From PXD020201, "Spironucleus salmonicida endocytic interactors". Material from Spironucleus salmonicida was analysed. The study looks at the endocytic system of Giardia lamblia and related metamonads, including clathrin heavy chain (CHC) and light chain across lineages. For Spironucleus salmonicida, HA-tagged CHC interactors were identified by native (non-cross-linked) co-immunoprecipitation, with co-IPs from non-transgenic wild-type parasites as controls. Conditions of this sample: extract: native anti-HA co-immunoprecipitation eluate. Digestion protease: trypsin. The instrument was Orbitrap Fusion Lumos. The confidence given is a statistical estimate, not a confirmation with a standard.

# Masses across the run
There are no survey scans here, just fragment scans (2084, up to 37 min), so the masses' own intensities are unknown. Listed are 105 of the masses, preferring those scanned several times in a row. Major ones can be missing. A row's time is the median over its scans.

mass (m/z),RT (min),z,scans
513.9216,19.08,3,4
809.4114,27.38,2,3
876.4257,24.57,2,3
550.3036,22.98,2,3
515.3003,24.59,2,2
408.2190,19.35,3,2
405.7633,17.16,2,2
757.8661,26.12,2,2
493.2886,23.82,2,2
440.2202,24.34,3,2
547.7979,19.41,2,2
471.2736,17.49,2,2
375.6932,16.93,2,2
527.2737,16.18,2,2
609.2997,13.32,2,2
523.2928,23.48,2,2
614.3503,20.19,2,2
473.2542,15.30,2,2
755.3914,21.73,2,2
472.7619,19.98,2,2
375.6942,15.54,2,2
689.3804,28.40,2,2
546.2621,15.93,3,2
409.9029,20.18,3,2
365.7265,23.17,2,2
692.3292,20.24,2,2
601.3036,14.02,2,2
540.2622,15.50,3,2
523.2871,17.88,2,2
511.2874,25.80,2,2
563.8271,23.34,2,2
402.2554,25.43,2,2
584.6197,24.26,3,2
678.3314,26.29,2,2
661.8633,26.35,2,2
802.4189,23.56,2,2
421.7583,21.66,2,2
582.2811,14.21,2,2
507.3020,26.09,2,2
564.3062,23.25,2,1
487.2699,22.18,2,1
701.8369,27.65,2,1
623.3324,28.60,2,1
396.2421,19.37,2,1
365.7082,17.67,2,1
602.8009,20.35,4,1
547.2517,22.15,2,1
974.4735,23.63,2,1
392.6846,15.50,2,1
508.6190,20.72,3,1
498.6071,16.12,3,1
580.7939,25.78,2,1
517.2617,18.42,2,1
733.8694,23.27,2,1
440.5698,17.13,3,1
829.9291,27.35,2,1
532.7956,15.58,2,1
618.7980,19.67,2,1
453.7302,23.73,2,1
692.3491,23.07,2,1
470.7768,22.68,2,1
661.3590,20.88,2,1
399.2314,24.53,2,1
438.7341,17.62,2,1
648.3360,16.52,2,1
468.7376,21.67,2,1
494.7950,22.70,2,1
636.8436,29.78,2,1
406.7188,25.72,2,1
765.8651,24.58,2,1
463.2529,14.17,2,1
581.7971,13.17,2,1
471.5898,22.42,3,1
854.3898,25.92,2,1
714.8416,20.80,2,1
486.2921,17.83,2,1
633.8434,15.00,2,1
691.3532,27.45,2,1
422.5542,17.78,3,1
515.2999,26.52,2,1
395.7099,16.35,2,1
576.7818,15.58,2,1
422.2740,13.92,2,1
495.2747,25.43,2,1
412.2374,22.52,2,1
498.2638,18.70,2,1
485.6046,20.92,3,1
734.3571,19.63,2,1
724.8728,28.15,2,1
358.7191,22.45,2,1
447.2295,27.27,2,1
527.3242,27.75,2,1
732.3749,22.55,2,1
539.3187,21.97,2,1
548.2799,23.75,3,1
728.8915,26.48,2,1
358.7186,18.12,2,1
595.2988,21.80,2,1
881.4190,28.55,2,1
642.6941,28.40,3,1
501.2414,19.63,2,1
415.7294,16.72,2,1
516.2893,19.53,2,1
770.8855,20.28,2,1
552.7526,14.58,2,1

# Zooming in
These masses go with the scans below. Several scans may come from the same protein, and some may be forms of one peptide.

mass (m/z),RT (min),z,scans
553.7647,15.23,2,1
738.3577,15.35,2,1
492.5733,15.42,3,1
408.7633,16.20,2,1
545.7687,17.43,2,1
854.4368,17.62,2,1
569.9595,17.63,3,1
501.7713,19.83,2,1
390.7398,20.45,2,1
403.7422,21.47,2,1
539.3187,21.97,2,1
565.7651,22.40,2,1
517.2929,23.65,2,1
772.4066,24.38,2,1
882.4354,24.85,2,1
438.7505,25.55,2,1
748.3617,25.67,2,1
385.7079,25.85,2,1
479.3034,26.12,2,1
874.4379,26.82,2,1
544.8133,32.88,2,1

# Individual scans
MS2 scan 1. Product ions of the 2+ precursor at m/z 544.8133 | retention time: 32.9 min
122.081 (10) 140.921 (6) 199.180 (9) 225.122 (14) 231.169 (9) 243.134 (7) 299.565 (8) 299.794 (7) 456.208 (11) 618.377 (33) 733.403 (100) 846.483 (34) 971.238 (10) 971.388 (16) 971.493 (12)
Best match: [+42.0106]-SLIDSASILK
Posterior probability: 90%
Source protein: 26S protease regulatory subunit 7 (SS50377_18180, V6LF52)
Annotated peaks: 225.122 is b2-H2O | 243.134 is b2 | 618.377 is y6 | 733.403 is y7 | 846.483 is y8

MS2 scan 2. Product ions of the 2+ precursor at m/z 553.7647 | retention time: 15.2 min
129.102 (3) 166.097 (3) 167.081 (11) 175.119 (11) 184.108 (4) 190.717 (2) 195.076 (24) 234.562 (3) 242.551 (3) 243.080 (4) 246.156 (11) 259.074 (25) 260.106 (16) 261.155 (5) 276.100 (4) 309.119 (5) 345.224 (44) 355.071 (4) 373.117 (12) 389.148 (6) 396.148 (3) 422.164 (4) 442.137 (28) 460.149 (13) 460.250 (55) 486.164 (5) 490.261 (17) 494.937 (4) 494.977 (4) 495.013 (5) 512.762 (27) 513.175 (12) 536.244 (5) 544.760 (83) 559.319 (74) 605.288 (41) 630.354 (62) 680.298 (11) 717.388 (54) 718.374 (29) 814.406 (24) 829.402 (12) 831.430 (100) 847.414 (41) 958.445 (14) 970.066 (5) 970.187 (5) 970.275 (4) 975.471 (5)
Best match: QM[+15.9949]NSAVDVAR
Posterior probability: 99%
Source protein: cysteine desulfurase (SS50377_15482, K7RUI6)
Annotated peaks: 175.119 is y1 | 246.156 is y2 | 259.074 is b2-NH3 | 276.100 is b2 | 345.224 is y3 | 373.117 is b3-NH3 | 460.149 is b4-NH3 | 460.250 is y4 | 544.760 is precursor-H2O++ | 559.319 is y5 | 630.354 is y6 | 717.388 is y7 | 814.406 is y8-NH3 | 831.430 is y8

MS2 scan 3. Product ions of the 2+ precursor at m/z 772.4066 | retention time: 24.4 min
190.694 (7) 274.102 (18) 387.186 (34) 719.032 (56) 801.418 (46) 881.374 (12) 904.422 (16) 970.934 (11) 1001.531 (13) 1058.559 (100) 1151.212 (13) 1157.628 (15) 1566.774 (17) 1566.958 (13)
Best match: SADLVGSIAAQGTTPR
Posterior probability: 90%
Source protein: F420-0:Gamma-glutamyl ligase superfamily protein (SS50377_27801, A0A9P8LKQ3)
Annotated peaks: 274.102 is b3 | 387.186 is b4 | 801.418 is y8 | 1001.531 is y10 | 1058.559 is y11 | 1157.628 is y12

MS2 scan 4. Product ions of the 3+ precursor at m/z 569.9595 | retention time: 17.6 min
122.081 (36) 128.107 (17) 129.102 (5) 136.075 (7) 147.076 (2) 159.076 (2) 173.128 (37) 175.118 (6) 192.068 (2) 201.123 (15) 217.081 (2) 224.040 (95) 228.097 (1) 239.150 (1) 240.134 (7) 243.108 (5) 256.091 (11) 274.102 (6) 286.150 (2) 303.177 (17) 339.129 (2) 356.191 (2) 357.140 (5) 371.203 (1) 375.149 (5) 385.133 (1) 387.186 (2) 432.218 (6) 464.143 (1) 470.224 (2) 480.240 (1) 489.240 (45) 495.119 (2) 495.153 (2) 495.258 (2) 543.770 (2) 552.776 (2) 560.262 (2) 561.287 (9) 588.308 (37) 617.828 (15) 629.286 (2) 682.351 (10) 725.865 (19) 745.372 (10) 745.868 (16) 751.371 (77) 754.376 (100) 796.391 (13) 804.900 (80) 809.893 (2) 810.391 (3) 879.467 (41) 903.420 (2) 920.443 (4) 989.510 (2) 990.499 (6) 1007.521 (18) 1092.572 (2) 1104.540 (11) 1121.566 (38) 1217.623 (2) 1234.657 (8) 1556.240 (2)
Best match: VTGSELNQKYVGEGAR
Posterior probability: 99%
Source protein: 26S protease regulatory subunit 7 (SS50377_18180, V6LF52)
Annotated peaks: 136.075 is imm. Y | 159.076 is int TG | 173.128 is a2 | 175.118 is y1 | 201.123 is b2 | 217.081 is int SE | 240.134 is b3-H2O | 243.108 is int NQ | 256.091 is int GSE-H2O | 274.102 is int GSE | 286.150 is y3-NH3 | 303.177 is y3 | 356.191 is int LNQ | 371.203 is int NQK | 375.149 is int TGSE | 387.186 is int GSEL | 432.218 is y4 | 489.240 is y5 | 495.258 is y9-H2O++ | 552.776 is y10-NH3++ | 561.287 is y10++ | 588.308 is y6 | 617.828 is y11++ | 682.351 is y12++ | 725.865 is y13++ | 745.372 is y14-H2O++ | 745.868 is y14-NH3++ | 751.371 is y7 | 754.376 is y14++ | 796.391 is y15-NH3++ | 804.900 is y15++ | 879.467 is y8 | 989.510 is y9-H2O | 990.499 is y9-NH3 | 1007.521 is y9 | 1104.540 is y10-NH3 | 1121.566 is y10 | 1217.623 is y11-NH3 | 1234.657 is y11

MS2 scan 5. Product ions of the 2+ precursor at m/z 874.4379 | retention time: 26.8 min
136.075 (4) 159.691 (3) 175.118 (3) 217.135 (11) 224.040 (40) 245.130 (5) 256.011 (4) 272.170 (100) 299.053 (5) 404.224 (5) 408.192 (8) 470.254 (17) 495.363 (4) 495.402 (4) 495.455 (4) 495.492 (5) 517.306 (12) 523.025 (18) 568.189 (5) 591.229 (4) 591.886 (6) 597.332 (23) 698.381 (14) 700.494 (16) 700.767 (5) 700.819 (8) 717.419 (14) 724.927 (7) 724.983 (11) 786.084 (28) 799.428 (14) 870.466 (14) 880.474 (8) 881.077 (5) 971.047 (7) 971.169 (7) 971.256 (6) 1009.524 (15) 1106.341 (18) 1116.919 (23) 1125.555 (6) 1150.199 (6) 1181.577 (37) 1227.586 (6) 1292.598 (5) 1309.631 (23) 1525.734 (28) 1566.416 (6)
Best match: MIYLDNQATTPIDPR
Posterior probability: 99%
Source protein: cysteine desulfurase (SS50377_15482, K7RUI6)
Annotated peaks: 136.075 is imm. Y | 175.118 is y1 | 217.135 is a2 | 245.130 is b2 | 272.170 is y2 | 408.192 is b3 | 597.332 is y5 | 698.381 is y6 | 799.428 is y7 | 870.466 is y8 | 1227.586 is y11

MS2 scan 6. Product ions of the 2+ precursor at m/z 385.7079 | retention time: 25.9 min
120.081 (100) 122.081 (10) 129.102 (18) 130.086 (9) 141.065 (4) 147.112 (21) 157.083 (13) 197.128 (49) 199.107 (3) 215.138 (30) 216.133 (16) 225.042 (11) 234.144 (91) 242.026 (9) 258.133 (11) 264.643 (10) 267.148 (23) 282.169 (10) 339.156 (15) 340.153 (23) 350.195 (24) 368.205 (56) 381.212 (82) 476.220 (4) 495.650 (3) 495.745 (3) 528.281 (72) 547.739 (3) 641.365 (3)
Best match: unassigned

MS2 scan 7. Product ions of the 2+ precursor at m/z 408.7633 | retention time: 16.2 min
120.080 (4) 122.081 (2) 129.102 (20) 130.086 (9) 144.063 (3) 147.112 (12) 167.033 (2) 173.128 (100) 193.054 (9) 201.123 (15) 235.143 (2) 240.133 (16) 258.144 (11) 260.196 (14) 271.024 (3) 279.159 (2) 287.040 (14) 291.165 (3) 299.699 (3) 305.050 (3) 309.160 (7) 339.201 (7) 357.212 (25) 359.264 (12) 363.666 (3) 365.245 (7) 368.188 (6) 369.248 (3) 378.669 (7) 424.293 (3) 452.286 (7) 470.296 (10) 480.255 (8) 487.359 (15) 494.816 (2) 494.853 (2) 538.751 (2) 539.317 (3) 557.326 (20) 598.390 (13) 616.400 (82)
Best match: SIEKVIK
Posterior probability: 98%
Source protein: 26S protease regulatory subunit 7 (SS50377_18180, V6LF52)
Annotated peaks: 129.102 is y1-H2O | 130.086 is y1-NH3 | 147.112 is y1 | 173.128 is a2 | 201.123 is b2 | 240.133 is int EK-H2O | 258.144 is int EK | 260.196 is y2 | 299.699 is y5-H2O++ | 339.201 is int EKV-H2O | 357.212 is int EKV | 359.264 is y3 | 365.245 is y6++ | 470.296 is int IEKV | 487.359 is y4 | 539.317 is b5-H2O | 557.326 is b5 | 598.390 is y5-H2O | 616.400 is y5

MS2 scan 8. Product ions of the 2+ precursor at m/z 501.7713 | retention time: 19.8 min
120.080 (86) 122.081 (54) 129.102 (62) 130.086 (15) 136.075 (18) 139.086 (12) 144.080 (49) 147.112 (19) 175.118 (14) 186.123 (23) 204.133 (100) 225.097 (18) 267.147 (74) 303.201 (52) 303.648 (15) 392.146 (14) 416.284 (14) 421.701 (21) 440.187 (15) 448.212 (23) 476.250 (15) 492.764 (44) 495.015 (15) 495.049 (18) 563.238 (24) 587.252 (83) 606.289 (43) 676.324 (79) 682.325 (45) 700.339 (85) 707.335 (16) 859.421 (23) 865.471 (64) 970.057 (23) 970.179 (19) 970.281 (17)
Best match: HSTNFLVGK
Posterior probability: 99%
Source protein: 26S protease regulatory subunit 7 (SS50377_18180, V6LF52)
Annotated peaks: 120.080 is imm. F | 129.102 is y1-H2O | 130.086 is y1-NH3 | 147.112 is y1 | 186.123 is y2-H2O | 204.133 is y2 | 225.097 is b2 | 303.201 is y3 | 416.284 is y4 | 440.187 is b4 | 476.250 is int TNFL | 492.764 is precursor-H2O++ | 587.252 is b5 | 682.325 is b6-H2O | 700.339 is b6 | 865.471 is y8

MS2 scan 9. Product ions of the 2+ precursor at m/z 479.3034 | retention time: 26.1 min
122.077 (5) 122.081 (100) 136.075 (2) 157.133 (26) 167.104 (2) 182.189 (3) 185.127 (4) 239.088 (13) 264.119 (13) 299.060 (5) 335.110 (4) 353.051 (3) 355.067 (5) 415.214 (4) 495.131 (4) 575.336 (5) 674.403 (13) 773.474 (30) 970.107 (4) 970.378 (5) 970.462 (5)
Best match: AIVVDTVLK
Posterior probability: 90%
Source protein: F420-0:Gamma-glutamyl ligase superfamily protein (SS50377_27801, A0A9P8LKQ3)
Annotated peaks: 157.133 is a2 | 185.127 is b2 | 575.336 is y5 | 674.403 is y6 | 773.474 is y7

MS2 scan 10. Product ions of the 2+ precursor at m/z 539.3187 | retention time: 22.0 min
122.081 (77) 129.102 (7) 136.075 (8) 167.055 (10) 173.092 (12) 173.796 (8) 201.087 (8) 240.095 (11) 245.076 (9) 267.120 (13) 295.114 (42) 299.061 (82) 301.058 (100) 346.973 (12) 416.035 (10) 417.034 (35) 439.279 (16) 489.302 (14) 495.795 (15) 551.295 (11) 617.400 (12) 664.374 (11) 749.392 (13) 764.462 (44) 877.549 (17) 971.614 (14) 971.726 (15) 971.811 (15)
Best match: AEIFKIQTK
Posterior probability: 99%
Source protein: 26S protease regulatory subunit 7 (SS50377_18180, V6LF52)
Annotated peaks: 129.102 is y1-H2O | 173.092 is a2 | 201.087 is b2 | 439.279 is y7++ | 489.302 is y4 | 617.400 is y5 | 764.462 is y6 | 877.549 is y7

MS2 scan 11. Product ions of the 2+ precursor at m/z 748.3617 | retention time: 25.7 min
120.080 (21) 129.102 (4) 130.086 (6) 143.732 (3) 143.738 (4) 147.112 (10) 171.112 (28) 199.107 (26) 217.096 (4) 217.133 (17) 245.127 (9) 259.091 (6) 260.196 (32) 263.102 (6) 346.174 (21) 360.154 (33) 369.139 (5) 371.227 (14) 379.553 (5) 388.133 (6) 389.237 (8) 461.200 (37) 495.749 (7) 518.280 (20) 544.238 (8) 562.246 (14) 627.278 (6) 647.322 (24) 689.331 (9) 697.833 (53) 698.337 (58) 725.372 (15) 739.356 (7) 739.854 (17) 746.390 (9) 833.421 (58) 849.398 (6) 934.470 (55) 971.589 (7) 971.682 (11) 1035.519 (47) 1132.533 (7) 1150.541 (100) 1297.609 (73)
Best match: TPFDTTSVEEEIK
Posterior probability: 99%
Source protein: 26S protease regulatory subunit 7 (SS50377_18180, V6LF52)
Annotated peaks: 120.080 is imm. F | 129.102 is y1-H2O | 130.086 is y1-NH3 | 147.112 is y1 | 171.112 is a2 | 199.107 is b2 | 217.133 is int PF-CO | 245.127 is int PF | 259.091 is int EE | 260.196 is y2 | 263.102 is int FD | 346.174 is b3 | 360.154 is int PFD | 371.227 is y3-H2O | 388.133 is int EEE | 389.237 is y3 | 461.200 is b4 | 518.280 is y4 | 544.238 is b5-H2O | 562.246 is b5 | 647.322 is y5 | 697.833 is y12++ | 698.337 is y12++ 13C | 739.356 is precursor-H2O++ | 746.390 is y6 | 833.421 is y7 | 849.398 is b8 | 934.470 is y8 | 1035.519 is y9 | 1132.533 is y10-H2O | 1150.541 is y10 | 1297.609 is y11

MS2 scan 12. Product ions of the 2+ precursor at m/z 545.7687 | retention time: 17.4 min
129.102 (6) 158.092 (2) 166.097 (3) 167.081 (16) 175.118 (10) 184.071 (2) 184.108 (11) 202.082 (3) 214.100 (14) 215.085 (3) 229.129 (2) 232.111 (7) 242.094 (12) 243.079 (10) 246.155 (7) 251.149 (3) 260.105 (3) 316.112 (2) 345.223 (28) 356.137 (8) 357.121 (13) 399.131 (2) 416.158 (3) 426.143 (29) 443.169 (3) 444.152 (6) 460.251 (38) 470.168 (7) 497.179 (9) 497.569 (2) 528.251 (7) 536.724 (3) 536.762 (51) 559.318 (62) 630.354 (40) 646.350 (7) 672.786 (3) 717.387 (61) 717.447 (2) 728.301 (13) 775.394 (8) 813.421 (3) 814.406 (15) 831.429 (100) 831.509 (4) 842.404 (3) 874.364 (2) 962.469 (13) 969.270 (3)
Relative to scan 2, the neutral mass is about 15.99 Da lighter. Shared peaks include that scan's y1, y2, y3, y4, y5, y6, y7 and y8. Moved by the same mass: that scan's b2 to 260.105.
Best match: QMNSAVDVAR
Posterior probability: 99%
Source protein: cysteine desulfurase (SS50377_15482, K7RUI6)
Annotated peaks: 158.092 is y1-NH3 | 175.118 is y1 | 184.071 is int NS-H2O | 202.082 is int NS | 229.129 is y2-NH3 | 232.111 is a2 | 242.094 is b2-H2O | 243.079 is b2-NH3 | 246.155 is y2 | 260.105 is b2 | 345.223 is y3 | 356.137 is b3-H2O | 357.121 is b3-NH3 | 443.169 is b4-H2O | 444.152 is b4-NH3 | 460.251 is y4 | 536.762 is precursor-H2O++ | 559.318 is y5 | 630.354 is y6 | 717.387 is y7 | 728.301 is b7-H2O | 813.421 is y8-H2O | 814.406 is y8-NH3 | 831.429 is y8 | 962.469 is y9

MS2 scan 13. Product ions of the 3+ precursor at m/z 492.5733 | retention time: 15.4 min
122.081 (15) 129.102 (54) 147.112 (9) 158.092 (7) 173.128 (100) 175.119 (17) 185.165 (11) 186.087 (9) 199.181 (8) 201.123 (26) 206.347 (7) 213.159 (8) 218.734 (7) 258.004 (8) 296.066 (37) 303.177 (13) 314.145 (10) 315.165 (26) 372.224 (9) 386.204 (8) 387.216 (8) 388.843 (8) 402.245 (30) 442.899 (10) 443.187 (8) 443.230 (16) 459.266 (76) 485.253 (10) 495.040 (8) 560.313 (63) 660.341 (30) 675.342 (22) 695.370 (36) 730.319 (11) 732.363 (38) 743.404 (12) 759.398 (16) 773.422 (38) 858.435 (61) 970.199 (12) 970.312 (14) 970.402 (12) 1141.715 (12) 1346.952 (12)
Best match: SINAQETGDTGVQR
Posterior probability: 99%
Source protein: 26S protease regulatory subunit 7 (SS50377_18180, V6LF52)
Annotated peaks: 158.092 is y1-NH3 | 173.128 is a2 | 175.119 is y1 | 186.087 is int NA | 201.123 is b2 | 303.177 is y2 | 314.145 is int NAQ | 315.165 is b3 | 386.204 is b4 | 402.245 is y3 | 443.187 is int NAQE | 459.266 is y4 | 560.313 is y5 | 675.342 is y6 | 732.363 is y7

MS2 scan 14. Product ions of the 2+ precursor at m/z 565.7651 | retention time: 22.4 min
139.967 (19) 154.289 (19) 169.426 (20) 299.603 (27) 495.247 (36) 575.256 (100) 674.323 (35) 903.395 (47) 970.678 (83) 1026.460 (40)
Best match: NLNDVGAFGSH
Posterior probability: 90%
Source protein: cysteine desulfurase (SS50377_15482, K7RUI6)
Annotated peaks: 575.256 is y6 | 674.323 is y7 | 903.395 is y9

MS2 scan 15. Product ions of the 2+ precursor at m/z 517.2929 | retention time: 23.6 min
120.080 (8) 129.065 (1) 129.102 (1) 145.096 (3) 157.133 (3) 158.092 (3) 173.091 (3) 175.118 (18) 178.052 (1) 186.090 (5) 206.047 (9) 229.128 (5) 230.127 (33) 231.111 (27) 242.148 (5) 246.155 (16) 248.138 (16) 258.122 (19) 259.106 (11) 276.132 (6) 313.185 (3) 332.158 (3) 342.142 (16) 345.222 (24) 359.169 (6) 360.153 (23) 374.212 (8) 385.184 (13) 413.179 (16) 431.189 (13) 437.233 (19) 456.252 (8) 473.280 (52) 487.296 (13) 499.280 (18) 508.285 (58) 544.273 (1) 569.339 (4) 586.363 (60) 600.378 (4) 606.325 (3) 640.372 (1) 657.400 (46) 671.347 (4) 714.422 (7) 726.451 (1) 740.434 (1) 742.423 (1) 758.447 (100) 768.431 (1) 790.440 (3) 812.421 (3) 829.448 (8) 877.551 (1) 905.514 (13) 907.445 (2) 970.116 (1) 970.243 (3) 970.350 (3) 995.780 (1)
Best match: QFTALQVAR
Posterior probability: 99%
Source protein: 26S protease regulatory subunit 7 (SS50377_18180, V6LF52)
Annotated peaks: 120.080 is imm. F | 145.096 is int TA-CO | 158.092 is y1-NH3 | 173.091 is int TA | 175.118 is y1 | 229.128 is y2-NH3 | 242.148 is int LQ | 246.155 is y2 | 248.138 is a2 | 258.122 is b2-H2O | 259.106 is b2-NH3 | 276.132 is b2 | 313.185 is int ALQ | 345.222 is y3 | 359.169 is b3-H2O | 360.153 is b3-NH3 | 431.189 is b4-NH3 | 456.252 is y4-NH3 | 473.280 is y4 | 508.285 is precursor-H2O++ | 544.273 is b5-NH3 | 569.339 is y5-NH3 | 586.363 is y5 | 640.372 is y6-NH3 | 657.400 is y6 | 671.347 is b6-H2O | 740.434 is y7-H2O | 758.447 is y7 | 905.514 is y8

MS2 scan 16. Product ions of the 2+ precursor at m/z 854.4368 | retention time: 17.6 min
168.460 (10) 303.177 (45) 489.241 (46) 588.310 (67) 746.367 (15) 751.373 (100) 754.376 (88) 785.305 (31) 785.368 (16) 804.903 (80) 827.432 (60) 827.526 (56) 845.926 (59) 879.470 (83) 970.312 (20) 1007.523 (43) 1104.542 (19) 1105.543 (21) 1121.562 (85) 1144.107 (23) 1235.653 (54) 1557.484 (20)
The same neutral mass as scan 4, at another charge and at about the same time. Shared peaks include scan 4's y5, y6, y7, y8, y9, y10, y14++ and y15++.
Best match: VTGSELNQKYVGEGAR
Posterior probability: 99%
Source protein: 26S protease regulatory subunit 7 (SS50377_18180, V6LF52)
Annotated peaks: 303.177 is y3 | 489.241 is y5 | 588.310 is y6 | 751.373 is y7 | 754.376 is y14++ | 804.903 is y15++ | 845.926 is precursor-NH3++ | 879.470 is y8 | 1007.523 is y9 | 1104.542 is y10-NH3 | 1105.543 is y10-NH3 13C | 1121.562 is y10

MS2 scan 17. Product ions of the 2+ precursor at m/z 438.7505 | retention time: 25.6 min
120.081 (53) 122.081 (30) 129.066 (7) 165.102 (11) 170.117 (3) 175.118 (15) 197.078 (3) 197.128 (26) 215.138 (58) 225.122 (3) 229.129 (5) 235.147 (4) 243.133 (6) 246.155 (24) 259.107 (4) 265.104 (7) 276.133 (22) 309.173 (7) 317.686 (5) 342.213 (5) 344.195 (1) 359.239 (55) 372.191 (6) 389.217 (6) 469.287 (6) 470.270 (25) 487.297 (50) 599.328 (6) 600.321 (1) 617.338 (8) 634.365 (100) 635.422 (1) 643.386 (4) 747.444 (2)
Best match: EIFQLAR
Posterior probability: 99%
Source protein: 26S protease regulatory subunit 7 (SS50377_18180, V6LF52)
Annotated peaks: 120.081 is imm. F | 175.118 is y1 | 215.138 is a2 | 225.122 is b2-H2O | 229.129 is y2-NH3 | 243.133 is b2 | 246.155 is y2 | 276.133 is int FQ | 309.173 is y5-NH3++ | 317.686 is y5++ | 342.213 is y3-NH3 | 359.239 is y3 | 372.191 is b3-H2O | 389.217 is int IFQ | 469.287 is y4-H2O | 470.270 is y4-NH3 | 487.297 is y4 | 617.338 is y5-NH3 | 634.365 is y5 | 747.444 is y6

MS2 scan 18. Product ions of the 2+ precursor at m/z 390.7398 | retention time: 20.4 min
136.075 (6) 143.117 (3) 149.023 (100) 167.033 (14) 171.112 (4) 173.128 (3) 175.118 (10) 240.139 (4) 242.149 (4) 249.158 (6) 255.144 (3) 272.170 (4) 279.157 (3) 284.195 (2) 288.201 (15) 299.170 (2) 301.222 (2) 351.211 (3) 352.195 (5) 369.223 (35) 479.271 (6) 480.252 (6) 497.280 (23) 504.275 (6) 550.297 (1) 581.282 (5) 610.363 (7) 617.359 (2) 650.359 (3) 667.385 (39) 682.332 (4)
Best match: LGIQPPR
Posterior probability: 99%
Source protein: 26S protease regulatory subunit 7 (SS50377_18180, V6LF52)
Annotated peaks: 143.117 is a2 | 171.112 is b2 | 175.118 is y1 | 242.149 is int IQ | 255.144 is y2-NH3 | 272.170 is y2 | 284.195 is b3 | 299.170 is int GIQ | 351.211 is y3-H2O | 352.195 is y3-NH3 | 369.223 is y3 | 479.271 is y4-H2O | 480.252 is y4-NH3 | 497.280 is y4 | 610.363 is y5 | 650.359 is y6-NH3 | 667.385 is y6

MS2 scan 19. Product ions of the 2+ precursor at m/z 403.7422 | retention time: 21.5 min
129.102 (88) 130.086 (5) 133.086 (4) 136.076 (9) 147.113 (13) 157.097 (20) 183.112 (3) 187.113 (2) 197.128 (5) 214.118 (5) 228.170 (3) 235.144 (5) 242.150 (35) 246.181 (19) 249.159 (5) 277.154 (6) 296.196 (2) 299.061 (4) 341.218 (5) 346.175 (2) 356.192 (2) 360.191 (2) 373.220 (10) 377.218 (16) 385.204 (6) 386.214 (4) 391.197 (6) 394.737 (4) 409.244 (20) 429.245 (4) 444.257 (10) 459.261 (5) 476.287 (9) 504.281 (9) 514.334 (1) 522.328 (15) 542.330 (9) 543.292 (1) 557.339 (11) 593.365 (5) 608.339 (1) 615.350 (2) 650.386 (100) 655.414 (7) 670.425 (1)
Best match: GVGALYVK
Posterior probability: 99%
Source protein: cysteine desulfurase (SS50377_15482, K7RUI6)
Annotated peaks: 129.102 is a2 | 130.086 is y1-NH3 | 136.076 is imm. Y | 147.113 is y1 | 157.097 is b2 | 214.118 is b3 | 228.170 is y2-H2O | 242.150 is int GAL | 246.181 is y2 | 249.159 is int LY-CO | 277.154 is int LY | 341.218 is int VGAL | 394.737 is precursor-H2O++ | 409.244 is y3 | 522.328 is y4 | 543.292 is b6-H2O | 593.365 is y5 | 650.386 is y6
Likely interfering peptide: KTQAIILAPTR (3+, m/z 404.59): 373.220 is y3 | 429.245 is b4 | 444.257 is y4 | 542.330 is b5 | 557.339 is y5 | 655.414 is b6 | 670.425 is y6

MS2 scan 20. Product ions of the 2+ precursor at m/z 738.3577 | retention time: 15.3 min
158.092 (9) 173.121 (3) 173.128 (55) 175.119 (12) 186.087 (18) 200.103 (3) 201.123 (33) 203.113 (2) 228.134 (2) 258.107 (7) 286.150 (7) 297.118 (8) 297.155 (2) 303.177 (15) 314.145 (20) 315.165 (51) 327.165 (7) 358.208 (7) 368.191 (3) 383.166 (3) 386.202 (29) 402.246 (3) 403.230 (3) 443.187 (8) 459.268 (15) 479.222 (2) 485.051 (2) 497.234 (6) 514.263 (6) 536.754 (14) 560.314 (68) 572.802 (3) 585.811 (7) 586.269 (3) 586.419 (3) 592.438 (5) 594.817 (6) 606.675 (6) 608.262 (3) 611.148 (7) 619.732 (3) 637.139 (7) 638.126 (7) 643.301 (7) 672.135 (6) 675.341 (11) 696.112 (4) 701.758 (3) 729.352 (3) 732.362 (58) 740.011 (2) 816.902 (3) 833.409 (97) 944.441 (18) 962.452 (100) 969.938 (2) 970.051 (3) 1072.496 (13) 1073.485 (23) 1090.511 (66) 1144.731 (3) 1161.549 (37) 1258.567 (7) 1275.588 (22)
Same neutral mass as scan 13, in a different charge state and at about the same time. Shared peaks include scan 13's b4, y1, y2, y3, y4, y5, y6 and y7.
Best match: SINAQETGDTGVQR
Posterior probability: 99%
Source protein: 26S protease regulatory subunit 7 (SS50377_18180, V6LF52)
Annotated peaks: 158.092 is y1-NH3 | 173.128 is a2 | 175.119 is y1 | 186.087 is int NA | 200.103 is int AQ | 201.123 is b2 | 228.134 is int IN | 258.107 is int QE | 286.150 is y2-NH3 | 297.155 is b3-H2O | 303.177 is y2 | 314.145 is int NAQ | 315.165 is b3 | 358.208 is a4 | 368.191 is b4-H2O | 386.202 is b4 | 402.246 is y3 | 443.187 is int NAQE | 459.268 is y4 | 497.234 is b5-NH3 | 514.263 is b5 | 536.754 is y10-H2O++ | 560.314 is y5 | 643.301 is b6 | 675.341 is y6 | 729.352 is precursor-H2O++ | 732.362 is y7 | 833.409 is y8 | 944.441 is y9-H2O | 962.452 is y9 | 1072.496 is y10-H2O | 1073.485 is y10-NH3 | 1090.511 is y10 | 1161.549 is y11 | 1258.567 is y12-NH3 | 1275.588 is y12

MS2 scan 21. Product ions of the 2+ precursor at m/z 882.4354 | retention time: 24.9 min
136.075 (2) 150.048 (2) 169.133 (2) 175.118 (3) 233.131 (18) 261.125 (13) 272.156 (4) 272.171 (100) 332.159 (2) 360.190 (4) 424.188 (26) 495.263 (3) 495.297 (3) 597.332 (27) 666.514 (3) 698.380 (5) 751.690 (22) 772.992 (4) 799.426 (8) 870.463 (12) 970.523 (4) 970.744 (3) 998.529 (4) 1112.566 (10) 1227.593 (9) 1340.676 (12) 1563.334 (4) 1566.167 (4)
Against scan 5, this peptide measures about 15.99 Da heavier. Shared peaks include scan 5's y1, y2, y5, y6, y7, y8 and y11. Shifted by that mass: scan 5's b2 to 261.125, b3 to 424.188.
Best match: M[+15.9949]IYLDNQATTPIDPR
Posterior probability: 99%
Source protein: cysteine desulfurase (SS50377_15482, K7RUI6)
Annotated peaks: 136.075 is imm. Y | 175.118 is y1 | 233.131 is a2 | 261.125 is b2 | 272.171 is y2 | 360.190 is b3-CH4SO | 424.188 is b3 | 597.332 is y5 | 698.380 is y6 | 799.426 is y7 | 870.463 is y8 | 998.529 is y9 | 1112.566 is y10 | 1227.593 is y11 | 1340.676 is y12

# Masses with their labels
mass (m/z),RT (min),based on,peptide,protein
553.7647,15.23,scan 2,QM[+15.9949]NSAVDVAR,cysteine desulfurase (K7RUI6)
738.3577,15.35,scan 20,SINAQETGDTGVQR,26S protease regulatory subunit 7 (V6LF52)
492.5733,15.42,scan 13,SINAQETGDTGVQR,26S protease regulatory subunit 7 (V6LF52)
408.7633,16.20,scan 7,SIEKVIK,26S protease regulatory subunit 7 (V6LF52)
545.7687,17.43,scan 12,QMNSAVDVAR,cysteine desulfurase (K7RUI6)
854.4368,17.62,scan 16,VTGSELNQKYVGEGAR,26S protease regulatory subunit 7 (V6LF52)
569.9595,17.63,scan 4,VTGSELNQKYVGEGAR,26S protease regulatory subunit 7 (V6LF52)
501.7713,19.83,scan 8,HSTNFLVGK,26S protease regulatory subunit 7 (V6LF52)
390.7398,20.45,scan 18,LGIQPPR,26S protease regulatory subunit 7 (V6LF52)
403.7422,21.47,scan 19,GVGALYVK,cysteine desulfurase (K7RUI6)
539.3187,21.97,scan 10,AEIFKIQTK,26S protease regulatory subunit 7 (V6LF52)
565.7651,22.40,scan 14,NLNDVGAFGSH,cysteine desulfurase (K7RUI6)
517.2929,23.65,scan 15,QFTALQVAR,26S protease regulatory subunit 7 (V6LF52)
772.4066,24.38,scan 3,SADLVGSIAAQGTTPR,F420-0:Gamma-glutamyl ligase superfamily protein (A0A9P8LKQ3)
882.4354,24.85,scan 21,M[+15.9949]IYLDNQATTPIDPR,cysteine desulfurase (K7RUI6)
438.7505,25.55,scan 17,EIFQLAR,26S protease regulatory subunit 7 (V6LF52)
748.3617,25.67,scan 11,TPFDTTSVEEEIK,26S protease regulatory subunit 7 (V6LF52)
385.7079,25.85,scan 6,not assigned,-
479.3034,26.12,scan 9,AIVVDTVLK,F420-0:Gamma-glutamyl ligase superfamily protein (A0A9P8LKQ3)
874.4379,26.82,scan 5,MIYLDNQATTPIDPR,cysteine desulfurase (K7RUI6)
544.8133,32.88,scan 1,[+42.0106]-SLIDSASILK,26S protease regulatory subunit 7 (V6LF52)

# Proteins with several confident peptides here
- Scans 1, 4, 7, 8, 10, 11, 13, 15, 16, 17, 18 and 20: 10 peptides of 26S protease regulatory subunit 7 (SS50377_18180, V6LF52). These scans cover residues 2-11, 16-28, 66-74, 92-100, 178-184, 214-229, 233-239, 259-272, 327-335 and 387-393 of its 410 residues.
- Scans 2, 5, 12, 14, 19 and 21: 4 peptides of cysteine desulfurase (SS50377_15482, K7RUI6). These scans cover residues 1-15, 40-49, 205-212 and 389-399 of its 399 residues.
- Scans 3 and 9: 2 peptides of F420-0:Gamma-glutamyl ligase superfamily protein (SS50377_27801, A0A9P8LKQ3). These scans cover residues 22-30 and 340-355 of its 390 residues.